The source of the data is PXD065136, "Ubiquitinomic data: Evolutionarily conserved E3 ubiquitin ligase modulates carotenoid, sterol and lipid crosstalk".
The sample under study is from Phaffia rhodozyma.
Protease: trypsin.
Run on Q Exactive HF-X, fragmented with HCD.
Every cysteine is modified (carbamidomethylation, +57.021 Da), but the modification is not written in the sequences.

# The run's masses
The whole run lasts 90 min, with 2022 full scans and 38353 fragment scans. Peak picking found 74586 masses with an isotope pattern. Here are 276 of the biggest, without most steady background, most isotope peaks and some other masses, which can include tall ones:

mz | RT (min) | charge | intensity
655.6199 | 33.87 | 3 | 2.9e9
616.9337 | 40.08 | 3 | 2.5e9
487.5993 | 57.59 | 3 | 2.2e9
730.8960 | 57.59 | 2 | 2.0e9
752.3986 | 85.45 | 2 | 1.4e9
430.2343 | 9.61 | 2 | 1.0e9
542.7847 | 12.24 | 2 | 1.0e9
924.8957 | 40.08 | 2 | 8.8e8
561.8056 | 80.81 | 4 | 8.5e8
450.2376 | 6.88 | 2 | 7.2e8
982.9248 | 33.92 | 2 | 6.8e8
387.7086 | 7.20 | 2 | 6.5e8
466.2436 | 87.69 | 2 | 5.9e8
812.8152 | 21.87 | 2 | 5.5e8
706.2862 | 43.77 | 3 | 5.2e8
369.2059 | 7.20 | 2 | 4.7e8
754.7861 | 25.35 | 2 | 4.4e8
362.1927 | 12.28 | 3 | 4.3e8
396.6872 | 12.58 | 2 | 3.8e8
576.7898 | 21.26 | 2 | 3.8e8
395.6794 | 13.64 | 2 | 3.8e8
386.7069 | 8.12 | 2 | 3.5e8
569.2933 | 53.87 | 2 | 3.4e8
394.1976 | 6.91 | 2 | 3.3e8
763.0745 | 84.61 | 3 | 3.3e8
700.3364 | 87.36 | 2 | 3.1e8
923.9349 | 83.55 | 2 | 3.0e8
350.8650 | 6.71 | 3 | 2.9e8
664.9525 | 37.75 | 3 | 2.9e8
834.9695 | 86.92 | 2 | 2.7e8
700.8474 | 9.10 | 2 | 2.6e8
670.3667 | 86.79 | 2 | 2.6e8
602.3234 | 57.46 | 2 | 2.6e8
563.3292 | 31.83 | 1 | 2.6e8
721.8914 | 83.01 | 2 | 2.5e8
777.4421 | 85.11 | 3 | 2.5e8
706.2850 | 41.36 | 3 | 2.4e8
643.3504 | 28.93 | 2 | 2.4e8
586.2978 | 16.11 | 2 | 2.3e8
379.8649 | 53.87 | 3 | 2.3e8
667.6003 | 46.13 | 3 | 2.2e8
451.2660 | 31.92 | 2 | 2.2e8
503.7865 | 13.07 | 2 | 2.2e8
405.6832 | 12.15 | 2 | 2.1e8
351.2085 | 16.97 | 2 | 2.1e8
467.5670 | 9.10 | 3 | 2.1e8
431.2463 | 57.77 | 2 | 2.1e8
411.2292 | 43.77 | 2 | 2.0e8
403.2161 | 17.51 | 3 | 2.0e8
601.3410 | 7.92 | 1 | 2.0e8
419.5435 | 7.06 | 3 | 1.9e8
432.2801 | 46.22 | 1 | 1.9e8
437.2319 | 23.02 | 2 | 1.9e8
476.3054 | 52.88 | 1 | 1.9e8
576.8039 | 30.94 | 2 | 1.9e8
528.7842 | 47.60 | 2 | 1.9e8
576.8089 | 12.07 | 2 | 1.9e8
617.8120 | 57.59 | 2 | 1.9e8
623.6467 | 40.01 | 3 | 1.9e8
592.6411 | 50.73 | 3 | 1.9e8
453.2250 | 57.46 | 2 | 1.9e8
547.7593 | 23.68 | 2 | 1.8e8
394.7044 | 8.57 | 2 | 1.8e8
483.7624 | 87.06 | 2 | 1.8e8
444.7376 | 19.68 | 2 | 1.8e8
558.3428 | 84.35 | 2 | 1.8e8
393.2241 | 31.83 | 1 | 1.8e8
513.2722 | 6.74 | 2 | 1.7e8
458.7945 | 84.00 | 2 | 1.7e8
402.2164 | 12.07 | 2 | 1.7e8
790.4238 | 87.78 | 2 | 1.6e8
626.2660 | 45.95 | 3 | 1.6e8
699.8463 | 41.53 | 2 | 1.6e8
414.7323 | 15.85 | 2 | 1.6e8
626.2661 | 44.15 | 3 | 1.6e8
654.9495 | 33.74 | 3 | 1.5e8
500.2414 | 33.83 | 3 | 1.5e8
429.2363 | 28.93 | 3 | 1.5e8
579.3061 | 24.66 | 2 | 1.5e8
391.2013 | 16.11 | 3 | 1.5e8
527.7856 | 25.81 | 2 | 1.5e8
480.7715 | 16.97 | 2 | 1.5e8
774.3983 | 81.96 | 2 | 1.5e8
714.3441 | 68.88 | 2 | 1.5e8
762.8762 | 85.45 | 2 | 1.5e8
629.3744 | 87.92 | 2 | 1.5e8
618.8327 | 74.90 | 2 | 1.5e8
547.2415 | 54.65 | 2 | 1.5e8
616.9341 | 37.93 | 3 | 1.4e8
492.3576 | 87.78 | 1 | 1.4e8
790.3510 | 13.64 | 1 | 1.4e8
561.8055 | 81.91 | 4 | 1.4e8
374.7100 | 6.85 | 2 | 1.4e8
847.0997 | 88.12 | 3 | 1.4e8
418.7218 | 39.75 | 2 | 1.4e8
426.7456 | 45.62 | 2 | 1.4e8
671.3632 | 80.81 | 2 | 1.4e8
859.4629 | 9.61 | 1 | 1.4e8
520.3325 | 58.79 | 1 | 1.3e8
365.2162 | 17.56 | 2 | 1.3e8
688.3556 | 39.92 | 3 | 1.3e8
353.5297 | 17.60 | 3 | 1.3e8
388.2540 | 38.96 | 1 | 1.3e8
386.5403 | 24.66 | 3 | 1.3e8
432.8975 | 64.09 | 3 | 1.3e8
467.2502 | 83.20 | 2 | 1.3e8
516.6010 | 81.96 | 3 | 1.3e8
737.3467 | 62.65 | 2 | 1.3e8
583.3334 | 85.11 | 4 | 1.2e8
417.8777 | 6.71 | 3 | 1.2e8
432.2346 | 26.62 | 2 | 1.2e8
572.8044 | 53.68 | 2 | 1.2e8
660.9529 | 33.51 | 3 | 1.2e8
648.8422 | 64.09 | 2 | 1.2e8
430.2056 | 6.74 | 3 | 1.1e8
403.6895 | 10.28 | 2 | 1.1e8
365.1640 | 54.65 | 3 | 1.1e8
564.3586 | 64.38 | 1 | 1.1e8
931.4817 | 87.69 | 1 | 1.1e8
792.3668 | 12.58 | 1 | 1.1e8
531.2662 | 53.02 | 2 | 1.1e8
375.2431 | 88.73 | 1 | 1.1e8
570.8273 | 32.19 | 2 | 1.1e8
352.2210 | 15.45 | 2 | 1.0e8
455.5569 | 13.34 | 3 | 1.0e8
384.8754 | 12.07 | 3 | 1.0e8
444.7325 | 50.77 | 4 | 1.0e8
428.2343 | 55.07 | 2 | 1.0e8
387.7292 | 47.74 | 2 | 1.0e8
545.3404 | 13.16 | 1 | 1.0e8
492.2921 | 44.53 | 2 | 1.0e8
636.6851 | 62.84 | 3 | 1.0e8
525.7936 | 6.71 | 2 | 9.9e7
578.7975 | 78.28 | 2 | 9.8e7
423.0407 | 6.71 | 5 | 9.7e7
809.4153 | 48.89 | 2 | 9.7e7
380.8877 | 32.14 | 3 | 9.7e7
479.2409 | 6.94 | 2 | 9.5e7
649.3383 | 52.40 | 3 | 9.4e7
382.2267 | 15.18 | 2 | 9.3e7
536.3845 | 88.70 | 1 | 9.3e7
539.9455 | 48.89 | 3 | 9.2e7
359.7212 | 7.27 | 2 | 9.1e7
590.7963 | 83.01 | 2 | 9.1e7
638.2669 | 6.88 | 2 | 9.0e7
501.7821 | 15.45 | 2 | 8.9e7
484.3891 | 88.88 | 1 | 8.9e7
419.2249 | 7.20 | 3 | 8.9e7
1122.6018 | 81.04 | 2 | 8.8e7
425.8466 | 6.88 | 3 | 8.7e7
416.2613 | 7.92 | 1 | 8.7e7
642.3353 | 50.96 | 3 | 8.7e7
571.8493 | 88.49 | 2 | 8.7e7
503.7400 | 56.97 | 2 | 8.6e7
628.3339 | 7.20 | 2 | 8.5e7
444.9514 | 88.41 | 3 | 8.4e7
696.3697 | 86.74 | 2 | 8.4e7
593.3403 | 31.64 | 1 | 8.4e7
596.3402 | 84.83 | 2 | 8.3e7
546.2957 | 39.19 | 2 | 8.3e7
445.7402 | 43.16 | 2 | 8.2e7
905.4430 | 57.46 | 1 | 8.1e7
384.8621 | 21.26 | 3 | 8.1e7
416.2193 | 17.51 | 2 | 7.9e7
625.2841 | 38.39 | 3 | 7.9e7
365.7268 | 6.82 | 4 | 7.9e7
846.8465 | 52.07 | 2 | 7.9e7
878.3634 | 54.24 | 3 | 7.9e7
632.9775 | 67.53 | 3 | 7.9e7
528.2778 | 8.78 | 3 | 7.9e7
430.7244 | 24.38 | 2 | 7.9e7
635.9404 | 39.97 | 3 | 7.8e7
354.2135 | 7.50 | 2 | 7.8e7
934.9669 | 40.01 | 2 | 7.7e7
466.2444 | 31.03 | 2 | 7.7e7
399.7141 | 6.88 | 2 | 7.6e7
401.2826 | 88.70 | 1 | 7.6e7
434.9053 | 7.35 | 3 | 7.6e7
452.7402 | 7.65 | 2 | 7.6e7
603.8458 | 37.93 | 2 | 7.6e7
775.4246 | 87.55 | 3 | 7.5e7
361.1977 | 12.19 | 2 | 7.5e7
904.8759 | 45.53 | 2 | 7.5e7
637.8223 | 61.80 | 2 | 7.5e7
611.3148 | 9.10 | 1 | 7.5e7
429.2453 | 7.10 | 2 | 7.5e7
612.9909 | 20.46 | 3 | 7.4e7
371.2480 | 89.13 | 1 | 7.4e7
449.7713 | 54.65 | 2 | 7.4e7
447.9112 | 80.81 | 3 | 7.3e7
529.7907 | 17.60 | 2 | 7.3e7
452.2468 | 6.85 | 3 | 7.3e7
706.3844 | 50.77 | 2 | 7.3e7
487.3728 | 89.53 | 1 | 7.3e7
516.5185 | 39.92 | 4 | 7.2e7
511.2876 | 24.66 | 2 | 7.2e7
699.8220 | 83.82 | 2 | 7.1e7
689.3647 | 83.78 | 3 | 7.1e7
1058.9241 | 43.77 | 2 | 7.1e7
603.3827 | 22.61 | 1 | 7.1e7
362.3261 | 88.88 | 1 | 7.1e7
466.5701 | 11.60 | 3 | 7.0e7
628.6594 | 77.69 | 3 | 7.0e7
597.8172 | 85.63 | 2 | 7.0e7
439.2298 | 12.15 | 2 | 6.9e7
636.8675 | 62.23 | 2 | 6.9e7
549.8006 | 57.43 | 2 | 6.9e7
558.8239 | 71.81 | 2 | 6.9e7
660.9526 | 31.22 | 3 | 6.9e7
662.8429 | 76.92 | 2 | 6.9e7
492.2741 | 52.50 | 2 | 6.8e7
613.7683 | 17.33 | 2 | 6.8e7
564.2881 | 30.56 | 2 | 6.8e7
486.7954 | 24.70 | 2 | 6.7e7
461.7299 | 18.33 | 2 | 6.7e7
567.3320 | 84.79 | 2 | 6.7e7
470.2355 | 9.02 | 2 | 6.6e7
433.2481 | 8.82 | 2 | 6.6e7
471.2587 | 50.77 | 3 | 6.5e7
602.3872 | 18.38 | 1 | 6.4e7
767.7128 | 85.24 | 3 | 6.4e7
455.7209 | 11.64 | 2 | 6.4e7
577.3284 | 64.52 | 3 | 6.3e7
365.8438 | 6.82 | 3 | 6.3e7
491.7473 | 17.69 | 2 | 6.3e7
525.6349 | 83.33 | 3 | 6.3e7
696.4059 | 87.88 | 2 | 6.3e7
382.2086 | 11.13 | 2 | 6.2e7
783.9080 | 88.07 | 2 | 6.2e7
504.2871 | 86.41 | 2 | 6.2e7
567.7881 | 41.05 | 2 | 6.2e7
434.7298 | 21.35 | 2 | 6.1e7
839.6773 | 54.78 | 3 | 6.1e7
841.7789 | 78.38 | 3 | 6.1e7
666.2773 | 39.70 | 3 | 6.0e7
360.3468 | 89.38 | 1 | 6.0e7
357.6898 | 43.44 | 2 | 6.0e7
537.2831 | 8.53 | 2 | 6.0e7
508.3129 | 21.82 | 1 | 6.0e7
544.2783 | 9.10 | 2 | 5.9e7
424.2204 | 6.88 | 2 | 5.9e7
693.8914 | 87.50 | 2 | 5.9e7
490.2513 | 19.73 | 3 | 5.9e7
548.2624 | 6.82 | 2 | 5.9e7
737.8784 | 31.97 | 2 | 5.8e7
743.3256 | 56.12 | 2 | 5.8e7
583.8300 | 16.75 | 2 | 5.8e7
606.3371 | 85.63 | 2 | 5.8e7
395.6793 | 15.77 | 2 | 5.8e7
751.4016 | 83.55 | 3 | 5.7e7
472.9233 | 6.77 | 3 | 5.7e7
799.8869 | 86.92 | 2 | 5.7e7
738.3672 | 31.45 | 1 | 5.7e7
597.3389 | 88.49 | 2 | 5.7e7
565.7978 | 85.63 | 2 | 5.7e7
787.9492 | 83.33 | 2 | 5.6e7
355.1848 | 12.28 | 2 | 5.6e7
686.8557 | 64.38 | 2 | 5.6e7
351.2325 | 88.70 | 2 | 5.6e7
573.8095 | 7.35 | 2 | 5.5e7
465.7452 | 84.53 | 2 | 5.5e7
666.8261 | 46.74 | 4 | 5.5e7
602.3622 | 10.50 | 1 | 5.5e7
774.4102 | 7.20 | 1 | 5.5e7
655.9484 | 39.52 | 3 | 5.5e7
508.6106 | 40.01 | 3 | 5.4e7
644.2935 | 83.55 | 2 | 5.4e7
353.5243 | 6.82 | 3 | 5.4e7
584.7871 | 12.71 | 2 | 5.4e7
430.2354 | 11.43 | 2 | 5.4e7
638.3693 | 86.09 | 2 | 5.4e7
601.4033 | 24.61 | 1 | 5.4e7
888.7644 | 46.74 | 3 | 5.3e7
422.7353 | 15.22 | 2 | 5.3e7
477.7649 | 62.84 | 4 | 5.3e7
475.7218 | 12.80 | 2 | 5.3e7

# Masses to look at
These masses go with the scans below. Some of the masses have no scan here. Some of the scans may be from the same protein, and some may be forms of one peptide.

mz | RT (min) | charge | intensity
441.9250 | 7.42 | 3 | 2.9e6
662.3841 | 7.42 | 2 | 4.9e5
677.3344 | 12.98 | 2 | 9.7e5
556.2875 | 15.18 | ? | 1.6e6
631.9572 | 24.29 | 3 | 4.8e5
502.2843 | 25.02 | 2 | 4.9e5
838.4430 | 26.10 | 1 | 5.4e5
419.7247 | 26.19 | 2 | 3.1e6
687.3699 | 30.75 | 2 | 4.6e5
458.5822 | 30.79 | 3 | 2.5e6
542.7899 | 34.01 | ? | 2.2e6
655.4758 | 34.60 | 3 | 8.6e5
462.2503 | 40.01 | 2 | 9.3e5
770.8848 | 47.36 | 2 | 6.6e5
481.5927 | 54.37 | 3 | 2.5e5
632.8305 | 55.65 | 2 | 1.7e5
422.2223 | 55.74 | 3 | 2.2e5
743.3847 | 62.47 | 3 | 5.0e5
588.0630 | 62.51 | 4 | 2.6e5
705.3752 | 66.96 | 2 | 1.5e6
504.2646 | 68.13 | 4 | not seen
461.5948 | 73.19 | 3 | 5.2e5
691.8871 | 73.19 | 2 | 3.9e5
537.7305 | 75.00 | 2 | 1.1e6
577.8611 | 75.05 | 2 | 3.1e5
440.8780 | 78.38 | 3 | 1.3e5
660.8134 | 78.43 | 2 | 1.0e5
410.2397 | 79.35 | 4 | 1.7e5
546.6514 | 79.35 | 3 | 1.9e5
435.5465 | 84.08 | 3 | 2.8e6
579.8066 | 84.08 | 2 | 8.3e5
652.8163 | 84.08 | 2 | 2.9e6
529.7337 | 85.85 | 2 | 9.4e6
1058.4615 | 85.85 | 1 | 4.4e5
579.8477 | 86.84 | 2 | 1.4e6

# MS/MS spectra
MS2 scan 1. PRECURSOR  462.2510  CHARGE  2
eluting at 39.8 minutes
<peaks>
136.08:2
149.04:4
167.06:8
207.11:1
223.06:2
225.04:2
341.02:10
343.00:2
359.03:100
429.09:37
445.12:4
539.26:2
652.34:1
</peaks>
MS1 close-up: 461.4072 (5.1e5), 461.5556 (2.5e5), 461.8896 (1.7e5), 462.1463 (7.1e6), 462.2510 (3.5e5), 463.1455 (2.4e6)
Fragment assignments: y4 (539.26), y5 (652.34), immonium Y (136.08)
Shortlist:
#1 TGLISYNR	0.90
Protein: Trna-dihydrouridine synthase 2 (A0A0F7SP21, Phaffia rhodozyma)

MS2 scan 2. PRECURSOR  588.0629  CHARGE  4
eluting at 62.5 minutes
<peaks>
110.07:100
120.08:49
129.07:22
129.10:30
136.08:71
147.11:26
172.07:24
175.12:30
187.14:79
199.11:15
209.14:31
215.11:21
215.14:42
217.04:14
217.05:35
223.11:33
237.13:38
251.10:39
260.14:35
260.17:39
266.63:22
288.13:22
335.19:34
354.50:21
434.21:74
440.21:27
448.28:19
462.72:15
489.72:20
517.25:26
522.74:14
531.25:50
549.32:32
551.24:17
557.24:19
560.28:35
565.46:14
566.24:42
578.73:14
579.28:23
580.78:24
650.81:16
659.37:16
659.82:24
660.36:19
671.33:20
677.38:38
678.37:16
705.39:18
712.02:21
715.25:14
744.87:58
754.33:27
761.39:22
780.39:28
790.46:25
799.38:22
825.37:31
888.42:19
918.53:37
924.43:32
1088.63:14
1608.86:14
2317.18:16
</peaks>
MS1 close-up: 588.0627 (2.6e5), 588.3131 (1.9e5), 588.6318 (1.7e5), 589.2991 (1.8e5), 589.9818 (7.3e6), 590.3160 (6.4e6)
Fragment assignments: y1 (147.11), y3 (335.19), y4 (448.28), y5 (549.32), y6 (677.38), y7 (790.46), y9 (918.53), y11 (1088.63), b2 (237.13), b5^2 (266.63), b8^2 (434.21), b9 (924.43), b9^2 (462.72), b10^2 (531.25), b10^3 (354.50), b11^2 (580.78), b13^2 (659.82), b13^3 (440.21), b15^2 (744.87), b16^2 (780.39), y1-18 (129.10), y6-18 (659.37), b13-18^2 (650.81), a2 (209.14), int GA (129.07), int TL-28 (187.14), int TL (215.14), immonium H (110.07), immonium Y (136.08)
Shortlist:
#1 HVASHTAYGHVTGLGALQTLSTK	0.99
Protein: mRNA cleavage and polyadenylation factor II complex, subunit CFT1 (CPSF subunit) (A0A0F7SNX2, Phaffia rhodozyma)

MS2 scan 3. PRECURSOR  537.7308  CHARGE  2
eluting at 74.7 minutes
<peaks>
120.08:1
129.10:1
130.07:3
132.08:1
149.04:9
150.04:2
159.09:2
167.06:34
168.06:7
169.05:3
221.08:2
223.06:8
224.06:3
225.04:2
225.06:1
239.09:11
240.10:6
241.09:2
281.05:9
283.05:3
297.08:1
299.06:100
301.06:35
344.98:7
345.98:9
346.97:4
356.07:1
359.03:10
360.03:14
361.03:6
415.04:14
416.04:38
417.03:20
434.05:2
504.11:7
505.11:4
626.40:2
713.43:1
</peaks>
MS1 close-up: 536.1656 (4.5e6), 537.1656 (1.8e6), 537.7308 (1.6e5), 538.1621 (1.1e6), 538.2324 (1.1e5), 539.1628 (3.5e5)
Fragment assignments: y1-18 (129.10), immonium F (120.08), immonium W (159.09)
Shortlist:
#1 WWM(+15.99)CFTK	0.60
#2 something else	0.40
Protein: Actin-related protein 2/3 complex subunit 3 (A0A0F7SF40, Phaffia rhodozyma), if the peptide is right

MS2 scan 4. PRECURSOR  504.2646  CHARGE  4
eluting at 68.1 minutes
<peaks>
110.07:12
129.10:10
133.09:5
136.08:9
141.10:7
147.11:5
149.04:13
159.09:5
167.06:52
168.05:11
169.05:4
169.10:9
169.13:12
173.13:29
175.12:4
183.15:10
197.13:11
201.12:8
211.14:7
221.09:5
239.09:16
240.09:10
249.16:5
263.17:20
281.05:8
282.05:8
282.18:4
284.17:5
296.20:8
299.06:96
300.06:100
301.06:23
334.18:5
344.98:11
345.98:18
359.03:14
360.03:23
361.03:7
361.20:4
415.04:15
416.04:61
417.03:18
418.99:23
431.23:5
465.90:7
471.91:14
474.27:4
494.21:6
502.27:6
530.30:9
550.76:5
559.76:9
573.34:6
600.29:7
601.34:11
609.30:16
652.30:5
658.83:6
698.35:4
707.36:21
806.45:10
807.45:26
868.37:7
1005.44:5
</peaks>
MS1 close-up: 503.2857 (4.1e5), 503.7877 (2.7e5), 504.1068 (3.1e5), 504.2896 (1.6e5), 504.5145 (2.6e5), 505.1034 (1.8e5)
Fragment assignments: none
Shortlist: none found

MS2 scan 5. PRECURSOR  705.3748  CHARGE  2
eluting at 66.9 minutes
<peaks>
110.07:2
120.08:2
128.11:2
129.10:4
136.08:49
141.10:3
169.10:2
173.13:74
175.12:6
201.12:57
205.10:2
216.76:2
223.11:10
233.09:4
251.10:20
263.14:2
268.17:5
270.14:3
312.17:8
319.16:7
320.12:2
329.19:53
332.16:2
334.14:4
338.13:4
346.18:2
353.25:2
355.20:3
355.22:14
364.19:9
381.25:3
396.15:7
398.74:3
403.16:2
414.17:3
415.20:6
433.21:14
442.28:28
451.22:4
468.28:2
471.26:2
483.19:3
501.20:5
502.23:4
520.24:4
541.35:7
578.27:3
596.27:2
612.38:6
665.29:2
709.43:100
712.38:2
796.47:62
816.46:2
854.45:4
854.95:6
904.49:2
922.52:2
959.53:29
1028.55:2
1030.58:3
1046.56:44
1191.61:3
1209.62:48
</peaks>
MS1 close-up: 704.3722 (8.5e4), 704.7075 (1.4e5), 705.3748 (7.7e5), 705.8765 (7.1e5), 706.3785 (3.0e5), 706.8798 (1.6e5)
Fragment assignments: y1 (175.12), y3 (329.19), y4 (442.28), y5 (541.35), y6 (612.38), y7 (709.43), y7^2 (355.22), y8 (796.47), y8^2 (398.74), y9 (959.53), y10 (1046.56), y11 (1209.62), b2 (201.12), b3 (364.19), b4 (451.22), y3-17 (312.17), y9-18^2 (471.26), y10-18 (1028.55), y11-18 (1191.61), b3-18 (346.18), b4-18 (433.21), b5-18 (596.27), a2 (173.13), int PA-28 (141.10), int PA (169.10), int YS-28 (223.11), int YS-18 (233.09), int YS (251.10), int VY (263.14), int PAV (268.17), int SYS-18 (320.12), int SYS (338.13), int SPAV (355.20), int PAVI (381.25), int YSY-18 (396.15), int YSY (414.17), int YSYS (501.20), immonium Y (136.08)
Shortlist:
#1 TVYSYSPAVIPGR	0.99
Protein: mRNA cleavage and polyadenylation factor II complex, subunit CFT1 (CPSF subunit) (A0A0F7SNX2, Phaffia rhodozyma)

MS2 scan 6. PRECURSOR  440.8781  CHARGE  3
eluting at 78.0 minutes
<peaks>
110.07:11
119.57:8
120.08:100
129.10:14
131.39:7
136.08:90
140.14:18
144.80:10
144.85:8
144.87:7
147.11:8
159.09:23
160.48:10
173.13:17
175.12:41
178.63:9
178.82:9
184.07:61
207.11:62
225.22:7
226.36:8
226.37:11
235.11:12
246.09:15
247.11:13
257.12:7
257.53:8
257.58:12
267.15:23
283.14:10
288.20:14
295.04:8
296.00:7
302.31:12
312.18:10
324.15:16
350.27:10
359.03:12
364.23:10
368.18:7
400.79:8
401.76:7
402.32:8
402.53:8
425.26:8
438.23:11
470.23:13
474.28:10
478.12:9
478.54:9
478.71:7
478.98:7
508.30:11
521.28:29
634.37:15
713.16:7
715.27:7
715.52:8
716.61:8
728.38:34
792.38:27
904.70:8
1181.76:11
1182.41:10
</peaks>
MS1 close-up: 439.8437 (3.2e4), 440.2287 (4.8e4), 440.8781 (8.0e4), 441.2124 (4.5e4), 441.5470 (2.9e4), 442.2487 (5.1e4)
Fragment assignments: y1 (175.12), y2 (312.18), y3 (425.26), y5^2 (368.18), y6 (792.38), y7^2 (470.23), b2 (235.11), y4-64 (508.30), y6-64 (728.38), y7-64^2 (438.23), a2 (207.11), immonium H (110.07), immonium F (120.08), immonium Y (136.08)
Shortlist:
#1 AYFFGYM(+15.99)IHR	0.99
Protein: DNA-directed RNA polymerase subunit beta (A0A0F7SIJ8, Phaffia rhodozyma)

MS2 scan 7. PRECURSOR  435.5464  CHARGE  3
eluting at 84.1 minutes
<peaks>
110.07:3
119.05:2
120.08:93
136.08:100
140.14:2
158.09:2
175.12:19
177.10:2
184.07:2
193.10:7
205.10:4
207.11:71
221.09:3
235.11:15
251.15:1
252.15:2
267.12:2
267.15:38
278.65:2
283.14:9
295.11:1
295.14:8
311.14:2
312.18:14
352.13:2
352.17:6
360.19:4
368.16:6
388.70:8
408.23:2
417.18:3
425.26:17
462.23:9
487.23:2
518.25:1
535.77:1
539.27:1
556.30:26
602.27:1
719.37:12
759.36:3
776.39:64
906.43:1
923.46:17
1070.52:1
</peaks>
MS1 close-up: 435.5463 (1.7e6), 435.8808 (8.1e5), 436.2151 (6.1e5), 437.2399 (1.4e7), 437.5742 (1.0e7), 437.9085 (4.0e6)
Compared with scan 6, this peptide measures about 16.00 Da lighter. The peaks in common include that scan's b2, y1, y2 and y3. Moved by the same mass, divided by the ion's charge: that scan's y5^2 to 360.19, y6 to 776.39, y7^2 to 462.23.
Fragment assignments: y1 (175.12), y2 (312.18), y3 (425.26), y4 (556.30), y4^2 (278.65), y5 (719.37), y5^2 (360.19), y6 (776.39), y6^2 (388.70), y7 (923.46), y7^2 (462.23), y8 (1070.52), y8^2 (535.77), b2 (235.11), y1-17 (158.09), y3-17 (408.23), y4-17 (539.27), y6-17 (759.36), y7-17 (906.43), a2 (207.11), int FG-28 (177.10), int GY-28 (193.10), int FG (205.10), int GY (221.09), int IH (251.15), int FF-28 (267.15), int YF-28 (283.14), int FF (295.14), int YF (311.14), int GYM (352.13), int FFG (352.17), int FGY (368.16), immonium H (110.07), immonium F (120.08), immonium Y (136.08)
Shortlist:
#1 AYFFGYMIHR	0.99
Protein: DNA-directed RNA polymerase subunit beta (A0A0F7SIJ8, Phaffia rhodozyma)

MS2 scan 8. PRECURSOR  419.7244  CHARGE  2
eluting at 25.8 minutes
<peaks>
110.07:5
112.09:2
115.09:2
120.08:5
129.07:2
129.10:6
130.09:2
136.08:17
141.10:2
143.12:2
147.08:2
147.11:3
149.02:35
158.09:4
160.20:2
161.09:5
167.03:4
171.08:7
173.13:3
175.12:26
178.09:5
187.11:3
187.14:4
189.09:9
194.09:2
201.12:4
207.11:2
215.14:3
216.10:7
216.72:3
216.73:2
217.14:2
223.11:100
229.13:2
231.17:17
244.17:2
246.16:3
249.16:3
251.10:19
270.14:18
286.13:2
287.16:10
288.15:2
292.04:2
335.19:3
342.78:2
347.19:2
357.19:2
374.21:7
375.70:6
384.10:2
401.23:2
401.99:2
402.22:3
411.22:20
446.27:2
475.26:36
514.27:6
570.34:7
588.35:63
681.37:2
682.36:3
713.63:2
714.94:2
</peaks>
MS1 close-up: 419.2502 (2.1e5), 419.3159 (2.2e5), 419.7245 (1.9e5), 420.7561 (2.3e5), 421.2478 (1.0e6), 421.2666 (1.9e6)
Fragment assignments: y1 (175.12), y2 (246.16), y3 (374.21), y4 (475.26), y5 (588.35), b2 (251.10), y1-17 (158.09), y2-17 (229.13), y3-17 (357.19), y5-18 (570.34), a2 (223.11), int LT-28 (187.14), int LT (215.14), immonium R-17 (112.09), immonium Y (136.08)
Shortlist:
#1 SYLTQAR	0.98
Protein: Actin-related protein 2/3 complex subunit 3 (A0A0F7SF40, Phaffia rhodozyma)

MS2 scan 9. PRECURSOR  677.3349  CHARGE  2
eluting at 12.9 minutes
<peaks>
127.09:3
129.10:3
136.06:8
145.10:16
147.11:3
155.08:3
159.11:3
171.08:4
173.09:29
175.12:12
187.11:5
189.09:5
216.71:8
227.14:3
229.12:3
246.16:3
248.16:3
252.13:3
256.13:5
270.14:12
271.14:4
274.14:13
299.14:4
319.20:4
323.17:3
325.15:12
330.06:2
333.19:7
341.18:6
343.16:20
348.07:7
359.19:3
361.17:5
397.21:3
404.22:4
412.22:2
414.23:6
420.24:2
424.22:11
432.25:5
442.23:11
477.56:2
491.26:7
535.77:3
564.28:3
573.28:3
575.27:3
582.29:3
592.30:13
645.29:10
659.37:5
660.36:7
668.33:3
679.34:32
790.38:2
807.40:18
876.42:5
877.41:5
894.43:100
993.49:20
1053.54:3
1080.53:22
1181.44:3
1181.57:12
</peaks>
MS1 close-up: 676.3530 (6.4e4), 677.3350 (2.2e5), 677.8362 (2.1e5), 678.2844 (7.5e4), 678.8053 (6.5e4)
Fragment assignments: y1 (175.12), y3 (333.19), y4 (404.22), y5 (491.26), y6 (592.30), y7 (679.34), y8 (807.40), y9 (894.43), y10 (993.49), y11 (1080.53), y12 (1181.57), b2 (173.09), b3 (274.14), b4 (361.17), y8-17 (790.38), y9-18 (876.42), y9-17 (877.41), y12-18^2 (582.29), b2-18 (155.08), b3-18 (256.13), b4-18 (343.16), b5-18 (442.23), a2 (145.10), parent-18^2 (668.33), int SV-28 (159.11), int TS-18 (171.08), int SV (187.11), int TS (189.09), int ATSV (359.19)
Shortlist:
#1 TATSVSQSTSAGTR	0.99
Protein: Invasion-inducing protein TIAM1/CDC24 and related RhoGEF GTPases (A0A0F7SIL1, Phaffia rhodozyma)

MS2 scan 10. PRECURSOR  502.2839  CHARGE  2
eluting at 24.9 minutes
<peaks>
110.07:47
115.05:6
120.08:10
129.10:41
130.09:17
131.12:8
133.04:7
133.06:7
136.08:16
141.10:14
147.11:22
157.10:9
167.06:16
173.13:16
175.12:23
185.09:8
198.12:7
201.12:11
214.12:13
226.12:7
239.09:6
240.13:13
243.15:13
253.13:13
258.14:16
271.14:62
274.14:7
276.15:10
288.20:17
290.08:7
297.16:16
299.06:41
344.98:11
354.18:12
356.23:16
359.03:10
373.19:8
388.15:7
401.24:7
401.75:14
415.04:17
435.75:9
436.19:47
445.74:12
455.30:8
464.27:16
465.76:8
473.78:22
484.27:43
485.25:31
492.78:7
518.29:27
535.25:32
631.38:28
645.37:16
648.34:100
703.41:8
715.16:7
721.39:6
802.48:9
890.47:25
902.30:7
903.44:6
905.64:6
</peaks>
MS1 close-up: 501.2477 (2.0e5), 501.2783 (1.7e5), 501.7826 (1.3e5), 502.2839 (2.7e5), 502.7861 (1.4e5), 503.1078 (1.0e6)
Fragment assignments: y1 (147.11), y2 (276.15), y3 (436.19), y4 (535.25), y5 (648.34), y6 (890.47), y6^2 (445.74), b2 (356.23), y1-18 (129.10), y1-17 (130.09), y2-18 (258.14), int LVC (373.19), int K(+114.04)LV (455.30), immonium C(cam) (133.04)
Shortlist:
#1 LK(+114.04)LVCEK	0.99
Protein: sphingolipid C(9)-methyltransferase (A0A0F7SU23, Phaffia rhodozyma)

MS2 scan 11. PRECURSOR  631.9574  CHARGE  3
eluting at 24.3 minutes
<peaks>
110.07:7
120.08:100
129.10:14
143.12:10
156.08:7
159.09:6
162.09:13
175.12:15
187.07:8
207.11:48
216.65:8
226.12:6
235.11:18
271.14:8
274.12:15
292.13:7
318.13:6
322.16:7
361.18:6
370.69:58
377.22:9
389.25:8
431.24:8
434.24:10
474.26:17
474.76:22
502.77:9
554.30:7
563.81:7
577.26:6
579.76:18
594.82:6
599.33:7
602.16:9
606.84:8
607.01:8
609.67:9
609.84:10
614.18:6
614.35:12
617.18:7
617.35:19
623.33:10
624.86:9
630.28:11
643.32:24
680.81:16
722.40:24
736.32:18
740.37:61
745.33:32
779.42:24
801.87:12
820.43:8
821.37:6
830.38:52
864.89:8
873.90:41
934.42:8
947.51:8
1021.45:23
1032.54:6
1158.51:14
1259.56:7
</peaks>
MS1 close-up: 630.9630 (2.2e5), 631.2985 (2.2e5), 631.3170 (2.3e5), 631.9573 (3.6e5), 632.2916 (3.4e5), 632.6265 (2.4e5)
Fragment assignments: y1 (175.12), y3 (361.18), y7 (934.42), y8 (1021.45), y9 (1158.51), y9^2 (579.76), y10 (1259.56), y10^2 (630.28), y11^2 (680.81), y12^2 (745.33), y13^2 (801.87), y14^2 (830.38), y15^2 (873.90), b2 (235.11), b3 (292.13), y12-18^2 (736.32), y14-18^2 (821.37), y15-18^2 (864.89), b3-18 (274.12), a2 (207.11), int GE (187.07), immonium H (110.07), immonium F (120.08)
Shortlist:
#1 FSGIETTHSDESK(+114.04)GER	0.99
Protein: Invasion-inducing protein TIAM1/CDC24 and related RhoGEF GTPases (A0A0F7SIL1, Phaffia rhodozyma)

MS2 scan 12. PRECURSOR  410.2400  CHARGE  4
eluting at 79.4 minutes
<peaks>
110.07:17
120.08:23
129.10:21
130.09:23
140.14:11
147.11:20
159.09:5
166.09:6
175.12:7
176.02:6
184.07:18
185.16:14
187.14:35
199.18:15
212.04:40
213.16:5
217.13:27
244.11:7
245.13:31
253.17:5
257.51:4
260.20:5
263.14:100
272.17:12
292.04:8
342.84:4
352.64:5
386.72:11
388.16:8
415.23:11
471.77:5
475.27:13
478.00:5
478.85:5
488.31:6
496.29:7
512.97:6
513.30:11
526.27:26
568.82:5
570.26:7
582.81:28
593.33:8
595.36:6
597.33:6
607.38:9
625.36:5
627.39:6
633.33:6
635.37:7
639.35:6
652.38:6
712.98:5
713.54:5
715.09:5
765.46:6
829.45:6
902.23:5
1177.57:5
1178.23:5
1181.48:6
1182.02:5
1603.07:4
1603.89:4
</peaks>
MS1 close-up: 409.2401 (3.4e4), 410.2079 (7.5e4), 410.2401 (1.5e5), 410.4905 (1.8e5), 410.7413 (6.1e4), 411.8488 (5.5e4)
Fragment assignments: y1 (147.11), y2 (260.20), y3^2 (187.14), y4 (488.31), y5 (635.37), y6^2 (386.72), y7 (829.45), y7^2 (415.23), y8^2 (471.77), y12^3 (475.27), y13^3 (512.97), b5 (597.33), b11^2 (633.33), y1-18 (129.10), y1-17 (130.09), int IRPE (496.29), immonium H (110.07), immonium F (120.08), y13^3 13C (513.30)
Shortlist:
#1 TIRPEVIGHFDLIK	0.99
Protein: Histidinol-phosphatase (A0A0F7SQB2, Phaffia rhodozyma)

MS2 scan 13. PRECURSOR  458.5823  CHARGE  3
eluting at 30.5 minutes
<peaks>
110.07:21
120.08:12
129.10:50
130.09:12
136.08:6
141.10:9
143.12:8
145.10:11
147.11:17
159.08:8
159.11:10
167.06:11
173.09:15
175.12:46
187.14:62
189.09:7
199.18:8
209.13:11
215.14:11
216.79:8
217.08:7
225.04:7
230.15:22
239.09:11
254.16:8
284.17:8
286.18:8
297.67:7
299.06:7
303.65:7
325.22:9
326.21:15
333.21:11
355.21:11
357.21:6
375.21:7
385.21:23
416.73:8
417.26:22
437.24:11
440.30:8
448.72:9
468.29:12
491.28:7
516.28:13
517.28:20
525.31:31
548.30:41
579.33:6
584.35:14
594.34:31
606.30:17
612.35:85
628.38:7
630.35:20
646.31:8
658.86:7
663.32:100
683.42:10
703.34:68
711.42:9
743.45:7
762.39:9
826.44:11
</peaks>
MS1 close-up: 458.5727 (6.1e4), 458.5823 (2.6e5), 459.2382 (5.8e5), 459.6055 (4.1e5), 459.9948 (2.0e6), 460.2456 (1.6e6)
Fragment assignments: y1 (175.12), y2 (417.26), y3 (548.30), y4 (663.32), y5 (762.39), b2 (254.16), b3 (355.21), b4 (468.29), b5 (525.31), b6 (612.35), b7 (711.42), b8 (826.44), b6-18 (594.34), b6-18^2 (297.67), a4 (440.30), a6 (584.35), a7 (683.42), int LGSV (357.21)
Shortlist:
#1 RPTLGSVDMK(+114.04)R	0.99
Protein: Invasion-inducing protein TIAM1/CDC24 and related RhoGEF GTPases (A0A0F7SIL1, Phaffia rhodozyma)

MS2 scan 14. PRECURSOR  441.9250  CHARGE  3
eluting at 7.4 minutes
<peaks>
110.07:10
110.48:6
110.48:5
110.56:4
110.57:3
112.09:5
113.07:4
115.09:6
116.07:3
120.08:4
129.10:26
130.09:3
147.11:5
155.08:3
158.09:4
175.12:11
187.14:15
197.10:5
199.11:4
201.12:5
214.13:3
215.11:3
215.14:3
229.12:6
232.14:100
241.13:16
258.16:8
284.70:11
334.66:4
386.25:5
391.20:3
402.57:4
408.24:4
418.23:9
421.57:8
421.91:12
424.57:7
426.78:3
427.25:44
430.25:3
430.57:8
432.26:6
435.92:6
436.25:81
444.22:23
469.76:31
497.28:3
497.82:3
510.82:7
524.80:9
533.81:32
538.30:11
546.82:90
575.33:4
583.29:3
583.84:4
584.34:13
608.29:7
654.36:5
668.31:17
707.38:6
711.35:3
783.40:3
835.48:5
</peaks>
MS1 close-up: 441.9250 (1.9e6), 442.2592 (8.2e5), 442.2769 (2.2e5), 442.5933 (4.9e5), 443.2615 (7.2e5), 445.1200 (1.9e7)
Fragment assignments: y1 (175.12), y2 (232.14), y4 (444.22), y8^2 (469.76), y9^2 (533.81), y10^3 (408.24), b2 (258.16), b3 (386.25), b9^2 (546.82), b10^2 (575.33), y1-17 (158.09), y2-18 (214.13), y2-17 (215.11), y5-17 (583.29), y6-17 (711.35), y9-18^2 (524.80), b2-17 (241.13), b7-17^2 (432.26), b9-17^2 (538.30), parent-18^3 (435.92), parent-17^3 (436.25), int PIQRPD (707.38), immonium R-17 (112.09)
Shortlist:
#1 TRKPIQRPDGR	0.99
Protein: Large ribosomal subunit protein uL14m (A0A0F7SL81, Phaffia rhodozyma)

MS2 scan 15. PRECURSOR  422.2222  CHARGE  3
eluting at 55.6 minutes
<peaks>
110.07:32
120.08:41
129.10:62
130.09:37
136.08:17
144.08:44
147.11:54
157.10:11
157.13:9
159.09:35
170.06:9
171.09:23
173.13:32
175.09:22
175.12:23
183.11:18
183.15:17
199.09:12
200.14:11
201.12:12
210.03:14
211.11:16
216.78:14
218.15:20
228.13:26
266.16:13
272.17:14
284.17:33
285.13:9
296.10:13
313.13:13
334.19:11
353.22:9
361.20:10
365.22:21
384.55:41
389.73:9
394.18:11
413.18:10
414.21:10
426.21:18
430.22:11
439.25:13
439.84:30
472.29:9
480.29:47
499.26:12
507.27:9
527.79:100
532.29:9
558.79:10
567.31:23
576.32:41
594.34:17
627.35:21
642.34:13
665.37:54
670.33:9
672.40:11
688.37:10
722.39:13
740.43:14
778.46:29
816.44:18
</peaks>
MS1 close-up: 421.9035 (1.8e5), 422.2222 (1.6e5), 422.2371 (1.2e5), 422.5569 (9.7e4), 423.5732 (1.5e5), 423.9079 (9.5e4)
Fragment assignments: y1 (147.11), y2 (218.15), y3 (365.22), y3^2 (183.11), y5 (627.35), y6 (740.43), y7^2 (439.25), y10^2 (567.31), y1-18 (129.10), y1-17 (130.09), y2-18 (200.14), y2-17 (201.12), y10-17^2 (558.79), a2 (175.09), int AANH (394.18), int HIY (414.21), immonium H (110.07), immonium F (120.08), immonium Y (136.08)
Shortlist:
#1 MAANHIYVFAK	0.99
Protein: DNA-directed RNA polymerase subunit beta (A0A0F7SIJ8, Phaffia rhodozyma)

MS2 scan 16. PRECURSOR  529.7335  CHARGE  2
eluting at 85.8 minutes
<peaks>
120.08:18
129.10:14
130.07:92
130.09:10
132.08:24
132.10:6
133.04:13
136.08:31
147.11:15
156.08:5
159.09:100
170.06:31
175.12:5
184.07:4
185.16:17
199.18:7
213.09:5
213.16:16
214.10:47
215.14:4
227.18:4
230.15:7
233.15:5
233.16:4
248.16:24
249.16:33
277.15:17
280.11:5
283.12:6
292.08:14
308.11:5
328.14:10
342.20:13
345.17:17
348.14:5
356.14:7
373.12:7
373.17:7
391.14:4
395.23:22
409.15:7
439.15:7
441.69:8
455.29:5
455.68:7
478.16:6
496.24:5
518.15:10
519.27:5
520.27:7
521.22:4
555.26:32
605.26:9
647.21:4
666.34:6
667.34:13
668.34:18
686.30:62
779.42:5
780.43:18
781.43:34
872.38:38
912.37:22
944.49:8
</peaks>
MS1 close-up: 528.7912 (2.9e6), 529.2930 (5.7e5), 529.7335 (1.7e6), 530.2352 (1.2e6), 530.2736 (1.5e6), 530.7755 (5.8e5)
Fragment assignments: y1 (147.11), y2 (248.16), y3 (395.23), y4 (555.26), y5 (686.30), y6 (872.38), b2 (373.17), y1-18 (129.10), y1-17 (130.09), y2-18 (230.15), a2 (345.17), parent-17^2 (521.22), int CFT-18 (391.14), int CFT (409.15), int MCF (439.15), int WMC (478.16), immonium F (120.08), immonium C(cam) (133.04), immonium W (159.09)
Shortlist:
#1 WWMCFTK	0.99
Protein: Actin-related protein 2/3 complex subunit 3 (A0A0F7SF40, Phaffia rhodozyma)

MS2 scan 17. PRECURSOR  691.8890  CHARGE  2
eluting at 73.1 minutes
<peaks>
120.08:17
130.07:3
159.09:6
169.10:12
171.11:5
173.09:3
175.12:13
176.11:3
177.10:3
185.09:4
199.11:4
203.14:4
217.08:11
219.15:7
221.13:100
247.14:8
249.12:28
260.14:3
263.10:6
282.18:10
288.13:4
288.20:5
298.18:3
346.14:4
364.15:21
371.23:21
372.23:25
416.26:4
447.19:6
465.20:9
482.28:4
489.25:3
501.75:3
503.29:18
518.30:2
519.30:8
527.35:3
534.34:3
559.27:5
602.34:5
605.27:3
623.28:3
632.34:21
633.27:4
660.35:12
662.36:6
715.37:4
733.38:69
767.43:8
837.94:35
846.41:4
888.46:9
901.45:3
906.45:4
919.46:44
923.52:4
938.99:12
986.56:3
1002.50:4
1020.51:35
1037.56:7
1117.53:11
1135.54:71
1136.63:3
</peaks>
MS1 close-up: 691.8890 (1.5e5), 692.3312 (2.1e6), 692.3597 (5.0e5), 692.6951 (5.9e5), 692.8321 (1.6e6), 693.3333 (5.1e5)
Fragment assignments: y1 (175.12), y4 (482.28), y6 (767.43), y8 (923.52), y9 (1037.56), y10 (1136.63), b2 (247.14), a2 (219.15), immonium F (120.08), immonium W (159.09)
Shortlist:
#1 VFVNGVWVGIHR	0.90
Protein: DNA-directed RNA polymerase subunit beta (A0A0F7SIJ8, Phaffia rhodozyma)
Likely interfering peptide: TFDTWTESQLR, charge 2, m/z 692.33; its peaks: b2 (249.12), y2 (288.20), b3 (364.15), y3 (416.26), b4 (465.20), y4 (503.29), y5 (632.34), y6 (733.38), y7 (919.46), y8 (1020.51), y9 (1135.54)

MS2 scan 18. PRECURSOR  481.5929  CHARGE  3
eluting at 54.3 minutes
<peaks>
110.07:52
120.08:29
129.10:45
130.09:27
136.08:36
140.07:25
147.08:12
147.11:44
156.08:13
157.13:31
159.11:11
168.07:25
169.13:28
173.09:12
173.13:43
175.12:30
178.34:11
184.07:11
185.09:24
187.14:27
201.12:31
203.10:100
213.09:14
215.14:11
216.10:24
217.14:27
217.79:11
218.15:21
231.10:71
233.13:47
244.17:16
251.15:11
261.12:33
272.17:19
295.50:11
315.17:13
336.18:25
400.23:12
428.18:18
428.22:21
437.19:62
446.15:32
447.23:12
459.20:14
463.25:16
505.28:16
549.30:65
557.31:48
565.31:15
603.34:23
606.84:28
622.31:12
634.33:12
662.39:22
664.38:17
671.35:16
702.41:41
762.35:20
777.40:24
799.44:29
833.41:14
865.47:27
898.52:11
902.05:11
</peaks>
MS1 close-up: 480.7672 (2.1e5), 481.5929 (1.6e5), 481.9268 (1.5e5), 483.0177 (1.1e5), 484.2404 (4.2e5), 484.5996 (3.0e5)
Fragment assignments: y1 (147.11), y2 (218.15), y5 (549.30), y6 (662.39), y7 (799.44), y7^2 (400.23), y8 (898.52), y10^2 (557.31), y11^2 (606.84), b2 (231.10), y1-18 (129.10), y1-17 (130.09), y2-17 (201.12), y9-17^2 (505.28), b2-18 (213.09), a2 (203.10), int VSQ (315.17), immonium H (110.07), immonium Y (136.08)
Shortlist:
#1 TEVSQVHLPYAAK	0.99
Protein: DNA-directed RNA polymerase subunit beta (A0A0F7SIJ8, Phaffia rhodozyma)

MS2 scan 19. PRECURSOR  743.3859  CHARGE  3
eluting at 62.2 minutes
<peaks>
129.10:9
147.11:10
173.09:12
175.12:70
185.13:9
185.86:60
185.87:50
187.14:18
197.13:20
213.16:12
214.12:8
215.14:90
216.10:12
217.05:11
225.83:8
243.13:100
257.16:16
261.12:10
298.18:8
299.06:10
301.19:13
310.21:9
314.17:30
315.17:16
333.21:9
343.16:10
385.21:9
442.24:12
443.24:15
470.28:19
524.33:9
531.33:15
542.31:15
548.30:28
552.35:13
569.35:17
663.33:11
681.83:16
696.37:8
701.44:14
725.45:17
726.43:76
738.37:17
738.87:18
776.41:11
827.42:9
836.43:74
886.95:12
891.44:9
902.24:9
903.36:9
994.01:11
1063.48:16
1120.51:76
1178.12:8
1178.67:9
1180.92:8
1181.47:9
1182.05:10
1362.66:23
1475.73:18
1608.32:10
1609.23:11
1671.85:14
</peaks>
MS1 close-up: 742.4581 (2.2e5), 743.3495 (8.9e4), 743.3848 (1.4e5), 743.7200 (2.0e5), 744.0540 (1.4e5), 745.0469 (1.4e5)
Fragment assignments: y1 (147.11), y3 (333.21), y6 (548.30), y7 (663.33), y8 (776.41), y9 (891.44), y11 (1063.48), y12 (1120.51), y13 (1362.66), y13^2 (681.83), y14 (1475.73), y14^2 (738.37), y16 (1671.85), y16^2 (836.43), y17^2 (886.95), b2 (243.13), b3 (314.17), b4 (385.21), y1-18 (129.10), y16-18^2 (827.42), a2 (215.14), int AT (173.09), int PV (197.13), int VL (213.16), int AAA (214.12), int GSA (216.10), int TPV (298.18), int PVL (310.21), int AAAT (315.17), int EAAA (343.16), int PVLK(+114.04) (552.35), y14^2 13C (738.87)
Shortlist:
#1 LEAAATPVLK(+114.04)GGDDLDGSASVK	0.99
Protein: Invasion-inducing protein TIAM1/CDC24 and related RhoGEF GTPases (A0A0F7SIL1, Phaffia rhodozyma)

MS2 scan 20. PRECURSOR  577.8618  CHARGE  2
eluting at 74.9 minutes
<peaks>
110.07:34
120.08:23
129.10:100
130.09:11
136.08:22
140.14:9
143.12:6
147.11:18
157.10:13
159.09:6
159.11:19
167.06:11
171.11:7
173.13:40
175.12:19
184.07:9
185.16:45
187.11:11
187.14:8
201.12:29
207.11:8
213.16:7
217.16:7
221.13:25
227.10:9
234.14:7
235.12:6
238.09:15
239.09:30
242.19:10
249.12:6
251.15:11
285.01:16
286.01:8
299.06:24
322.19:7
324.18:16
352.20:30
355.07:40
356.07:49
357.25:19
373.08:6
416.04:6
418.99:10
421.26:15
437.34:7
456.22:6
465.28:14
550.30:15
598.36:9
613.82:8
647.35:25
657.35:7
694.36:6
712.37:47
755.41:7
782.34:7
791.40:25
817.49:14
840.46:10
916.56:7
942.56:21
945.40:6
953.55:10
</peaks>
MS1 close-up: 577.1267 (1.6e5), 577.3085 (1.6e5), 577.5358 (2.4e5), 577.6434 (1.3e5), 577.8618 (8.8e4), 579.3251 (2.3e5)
Fragment assignments: y1 (147.11), y3 (357.25), y9 (942.56), b2 (213.16), y1-18 (129.10), y1-17 (130.09), a2 (185.16), a3 (242.19)
Shortlist:
#1 LVGNTSILPLK	0.90
Protein: Actin-related protein 2/3 complex subunit 3 (A0A0F7SF40, Phaffia rhodozyma)

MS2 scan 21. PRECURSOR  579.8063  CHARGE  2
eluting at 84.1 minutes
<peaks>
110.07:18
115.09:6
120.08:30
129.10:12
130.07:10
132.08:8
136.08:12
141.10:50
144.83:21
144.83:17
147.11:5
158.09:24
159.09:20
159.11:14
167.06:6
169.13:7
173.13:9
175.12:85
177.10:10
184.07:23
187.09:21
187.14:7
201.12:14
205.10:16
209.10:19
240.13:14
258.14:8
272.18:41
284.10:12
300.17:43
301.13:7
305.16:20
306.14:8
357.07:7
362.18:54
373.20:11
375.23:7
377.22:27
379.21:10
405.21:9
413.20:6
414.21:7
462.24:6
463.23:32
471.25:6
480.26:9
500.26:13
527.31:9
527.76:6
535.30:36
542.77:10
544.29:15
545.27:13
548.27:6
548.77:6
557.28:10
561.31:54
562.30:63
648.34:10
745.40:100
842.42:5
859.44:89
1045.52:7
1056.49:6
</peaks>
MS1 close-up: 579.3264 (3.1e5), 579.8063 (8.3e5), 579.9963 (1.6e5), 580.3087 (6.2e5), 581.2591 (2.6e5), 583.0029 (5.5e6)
Fragment assignments: y1 (175.12), y3 (375.23), y4 (561.31), y5 (648.34), y6 (745.40), y6^2 (373.20), y7 (859.44), y8 (1045.52), b2 (300.17), b3 (414.21), y1-17 (158.09), y4-17 (544.29), y7-17 (842.42), a2 (272.18), int SL-28 (173.13), int SL (201.12), int WN (301.13), immonium W (159.09)
Shortlist:
#1 LWNPSWSLR	0.99
Protein: Histidinol-phosphatase (A0A0F7SQB2, Phaffia rhodozyma)

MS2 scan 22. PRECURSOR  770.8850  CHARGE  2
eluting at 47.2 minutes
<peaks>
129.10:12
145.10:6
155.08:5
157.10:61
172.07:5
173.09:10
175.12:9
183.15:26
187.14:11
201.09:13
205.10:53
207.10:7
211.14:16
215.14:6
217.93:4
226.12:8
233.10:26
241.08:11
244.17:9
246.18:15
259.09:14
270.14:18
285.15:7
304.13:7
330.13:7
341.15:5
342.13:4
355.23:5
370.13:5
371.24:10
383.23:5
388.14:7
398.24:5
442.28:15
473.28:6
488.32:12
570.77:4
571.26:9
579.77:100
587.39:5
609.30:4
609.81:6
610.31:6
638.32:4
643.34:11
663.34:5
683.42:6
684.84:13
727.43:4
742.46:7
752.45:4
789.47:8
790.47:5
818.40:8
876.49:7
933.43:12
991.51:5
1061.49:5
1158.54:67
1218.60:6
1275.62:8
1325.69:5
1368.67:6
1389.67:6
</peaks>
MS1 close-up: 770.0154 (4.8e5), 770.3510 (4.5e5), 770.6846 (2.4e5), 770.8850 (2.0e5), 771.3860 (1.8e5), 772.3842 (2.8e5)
Fragment assignments: y1 (175.12), y4 (473.28), y7 (818.40), y8 (933.43), y9 (1061.49), y10 (1158.54), y10^2 (579.77), y12 (1368.67), y12^2 (684.84), b2 (173.09), b3 (270.14), b4 (383.23), y10-18^2 (570.77), y10-17^2 (571.26), b2-18 (155.08), a2 (145.10), a4 (355.23), int PQD (341.15), int PLPQDS (638.32)
Shortlist:
#1 TAPLPQDSEELGQR	0.99
Protein: DNA-directed RNA polymerase subunit beta (A0A0F7SIJ8, Phaffia rhodozyma)

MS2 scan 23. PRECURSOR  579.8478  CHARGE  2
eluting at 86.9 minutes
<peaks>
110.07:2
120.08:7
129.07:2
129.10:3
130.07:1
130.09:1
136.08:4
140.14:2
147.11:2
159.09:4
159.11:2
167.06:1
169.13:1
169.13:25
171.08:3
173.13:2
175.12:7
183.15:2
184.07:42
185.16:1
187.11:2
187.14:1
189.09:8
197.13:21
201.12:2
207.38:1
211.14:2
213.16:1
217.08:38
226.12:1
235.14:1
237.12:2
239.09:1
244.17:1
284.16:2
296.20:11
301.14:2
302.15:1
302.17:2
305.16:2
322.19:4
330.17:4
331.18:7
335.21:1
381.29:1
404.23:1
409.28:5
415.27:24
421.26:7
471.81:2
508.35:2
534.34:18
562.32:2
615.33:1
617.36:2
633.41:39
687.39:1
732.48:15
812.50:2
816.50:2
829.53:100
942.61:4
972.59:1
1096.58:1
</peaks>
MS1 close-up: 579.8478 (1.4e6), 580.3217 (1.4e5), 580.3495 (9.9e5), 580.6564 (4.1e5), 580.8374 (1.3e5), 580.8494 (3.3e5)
Fragment assignments: y1 (175.12), y2 (322.19), y3 (421.26), y4 (534.34), y5 (633.41), y6 (732.48), y7 (829.53), y7^2 (415.27), y8 (942.61), y8^2 (471.81), b2 (217.08), b3 (330.17), y2-17 (305.16), y3-17 (404.23), y7-17 (812.50), a2 (189.09), a3 (302.17), int PV-28 (169.13), int IP-28 (183.15), int VI-28 (185.16), int PV (197.13), int IP (211.14), int VI (213.16), int PVV (296.20), int IPVV (409.28), int PVVIV (508.35), immonium F (120.08)
Shortlist:
#1 TDIPVVIVFR	0.99
Protein: DNA-directed RNA polymerase subunit beta (A0A0F7SIJ8, Phaffia rhodozyma)

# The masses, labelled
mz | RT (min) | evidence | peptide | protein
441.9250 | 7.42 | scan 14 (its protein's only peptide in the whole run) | TRKPIQRPDGR | Large ribosomal subunit protein uL14m (A0A0F7SL81) (rests on one peptide)
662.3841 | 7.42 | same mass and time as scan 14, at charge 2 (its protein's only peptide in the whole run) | TRKPIQRPDGR | Large ribosomal subunit protein uL14m (A0A0F7SL81) (rests on one peptide)
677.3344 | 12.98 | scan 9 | TATSVSQSTSAGTR | Invasion-inducing protein TIAM1/CDC24 and related RhoGEF GTPases (A0A0F7SIL1)
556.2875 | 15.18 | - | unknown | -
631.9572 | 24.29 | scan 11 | FSGIETTHSDESK(+114.04)GER | Invasion-inducing protein TIAM1/CDC24 and related RhoGEF GTPases (A0A0F7SIL1)
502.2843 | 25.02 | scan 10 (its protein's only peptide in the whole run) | LK(+114.04)LVCEK | sphingolipid C(9)-methyltransferase (A0A0F7SU23) (rests on one peptide)
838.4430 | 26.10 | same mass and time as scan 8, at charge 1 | SYLTQAR | Actin-related protein 2/3 complex subunit 3 (A0A0F7SF40)
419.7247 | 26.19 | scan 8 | SYLTQAR | Actin-related protein 2/3 complex subunit 3 (A0A0F7SF40)
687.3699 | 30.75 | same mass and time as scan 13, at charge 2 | RPTLGSVDMK(+114.04)R | Invasion-inducing protein TIAM1/CDC24 and related RhoGEF GTPases (A0A0F7SIL1)
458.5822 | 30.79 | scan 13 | RPTLGSVDMK(+114.04)R | Invasion-inducing protein TIAM1/CDC24 and related RhoGEF GTPases (A0A0F7SIL1)
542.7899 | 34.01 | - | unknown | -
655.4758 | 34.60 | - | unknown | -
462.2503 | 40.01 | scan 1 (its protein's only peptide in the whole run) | TGLISYNR | Trna-dihydrouridine synthase 2 (A0A0F7SP21) (rests on one peptide)
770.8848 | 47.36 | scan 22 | TAPLPQDSEELGQR | DNA-directed RNA polymerase subunit beta (A0A0F7SIJ8)
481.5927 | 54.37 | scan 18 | TEVSQVHLPYAAK | DNA-directed RNA polymerase subunit beta (A0A0F7SIJ8)
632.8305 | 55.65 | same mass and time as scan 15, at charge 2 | MAANHIYVFAK | DNA-directed RNA polymerase subunit beta (A0A0F7SIJ8)
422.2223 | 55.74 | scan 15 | MAANHIYVFAK | DNA-directed RNA polymerase subunit beta (A0A0F7SIJ8)
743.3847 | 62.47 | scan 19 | LEAAATPVLK(+114.04)GGDDLDGSASVK | Invasion-inducing protein TIAM1/CDC24 and related RhoGEF GTPases (A0A0F7SIL1)
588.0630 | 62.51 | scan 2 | HVASHTAYGHVTGLGALQTLSTK | mRNA cleavage and polyadenylation factor II complex, subunit CFT1 (CPSF subunit) (A0A0F7SNX2)
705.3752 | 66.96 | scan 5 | TVYSYSPAVIPGR | mRNA cleavage and polyadenylation factor II complex, subunit CFT1 (CPSF subunit) (A0A0F7SNX2)
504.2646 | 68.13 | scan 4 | unknown | -
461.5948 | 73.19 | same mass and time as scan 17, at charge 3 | VFVNGVWVGIHR | DNA-directed RNA polymerase subunit beta (A0A0F7SIJ8)
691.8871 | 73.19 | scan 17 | VFVNGVWVGIHR | DNA-directed RNA polymerase subunit beta (A0A0F7SIJ8)
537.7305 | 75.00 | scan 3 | WWM(+15.99)CFTK (uncertain) | Actin-related protein 2/3 complex subunit 3 (A0A0F7SF40), if the peptide is right
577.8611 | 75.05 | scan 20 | LVGNTSILPLK | Actin-related protein 2/3 complex subunit 3 (A0A0F7SF40)
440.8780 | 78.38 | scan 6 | AYFFGYM(+15.99)IHR | DNA-directed RNA polymerase subunit beta (A0A0F7SIJ8)
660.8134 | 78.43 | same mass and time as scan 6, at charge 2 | AYFFGYM(+15.99)IHR | DNA-directed RNA polymerase subunit beta (A0A0F7SIJ8)
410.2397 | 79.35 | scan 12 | TIRPEVIGHFDLIK | Histidinol-phosphatase (A0A0F7SQB2)
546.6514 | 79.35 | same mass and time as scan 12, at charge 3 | TIRPEVIGHFDLIK | Histidinol-phosphatase (A0A0F7SQB2)
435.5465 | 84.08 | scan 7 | AYFFGYMIHR | DNA-directed RNA polymerase subunit beta (A0A0F7SIJ8)
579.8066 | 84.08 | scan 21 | LWNPSWSLR | Histidinol-phosphatase (A0A0F7SQB2)
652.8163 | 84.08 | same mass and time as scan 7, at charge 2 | AYFFGYMIHR | DNA-directed RNA polymerase subunit beta (A0A0F7SIJ8)
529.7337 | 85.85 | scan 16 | WWMCFTK | Actin-related protein 2/3 complex subunit 3 (A0A0F7SF40)
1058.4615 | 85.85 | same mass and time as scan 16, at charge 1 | WWMCFTK | Actin-related protein 2/3 complex subunit 3 (A0A0F7SF40)
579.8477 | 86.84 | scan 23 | TDIPVVIVFR | DNA-directed RNA polymerase subunit beta (A0A0F7SIJ8)

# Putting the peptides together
- Scans 2 and 5: 2 peptides of mRNA cleavage and polyadenylation factor II complex, subunit CFT1 (CPSF subunit) (A0A0F7SNX2, Phaffia rhodozyma). These scans cover residues 39-51 and 103-125 of its 1493 residues.
- Scans 6, 7, 15, 17, 18, 22 and 23: 6 peptides of DNA-directed RNA polymerase subunit beta (A0A0F7SIJ8, Phaffia rhodozyma). These scans cover residues 234-244, 296-305, 393-402, 596-607, 942-955 and 1215-1227 of its 1245 residues.
- Scans 8, 16 and 20: 3 peptides of Actin-related protein 2/3 complex subunit 3 (A0A0F7SF40, Phaffia rhodozyma). These scans cover residues 16-26, 136-142 and 169-175 of its 182 residues. Scan 3 may belong here too.
- Scans 9, 11, 13 and 19: 4 peptides of Invasion-inducing protein TIAM1/CDC24 and related RhoGEF GTPases (A0A0F7SIL1, Phaffia rhodozyma). These scans cover residues 735-748, 946-956, 974-989 and 1071-1092 of its 1425 residues.
- Scans 12 and 21: 2 peptides of Histidinol-phosphatase (A0A0F7SQB2, Phaffia rhodozyma). These scans cover residues 175-197 of its 348 residues.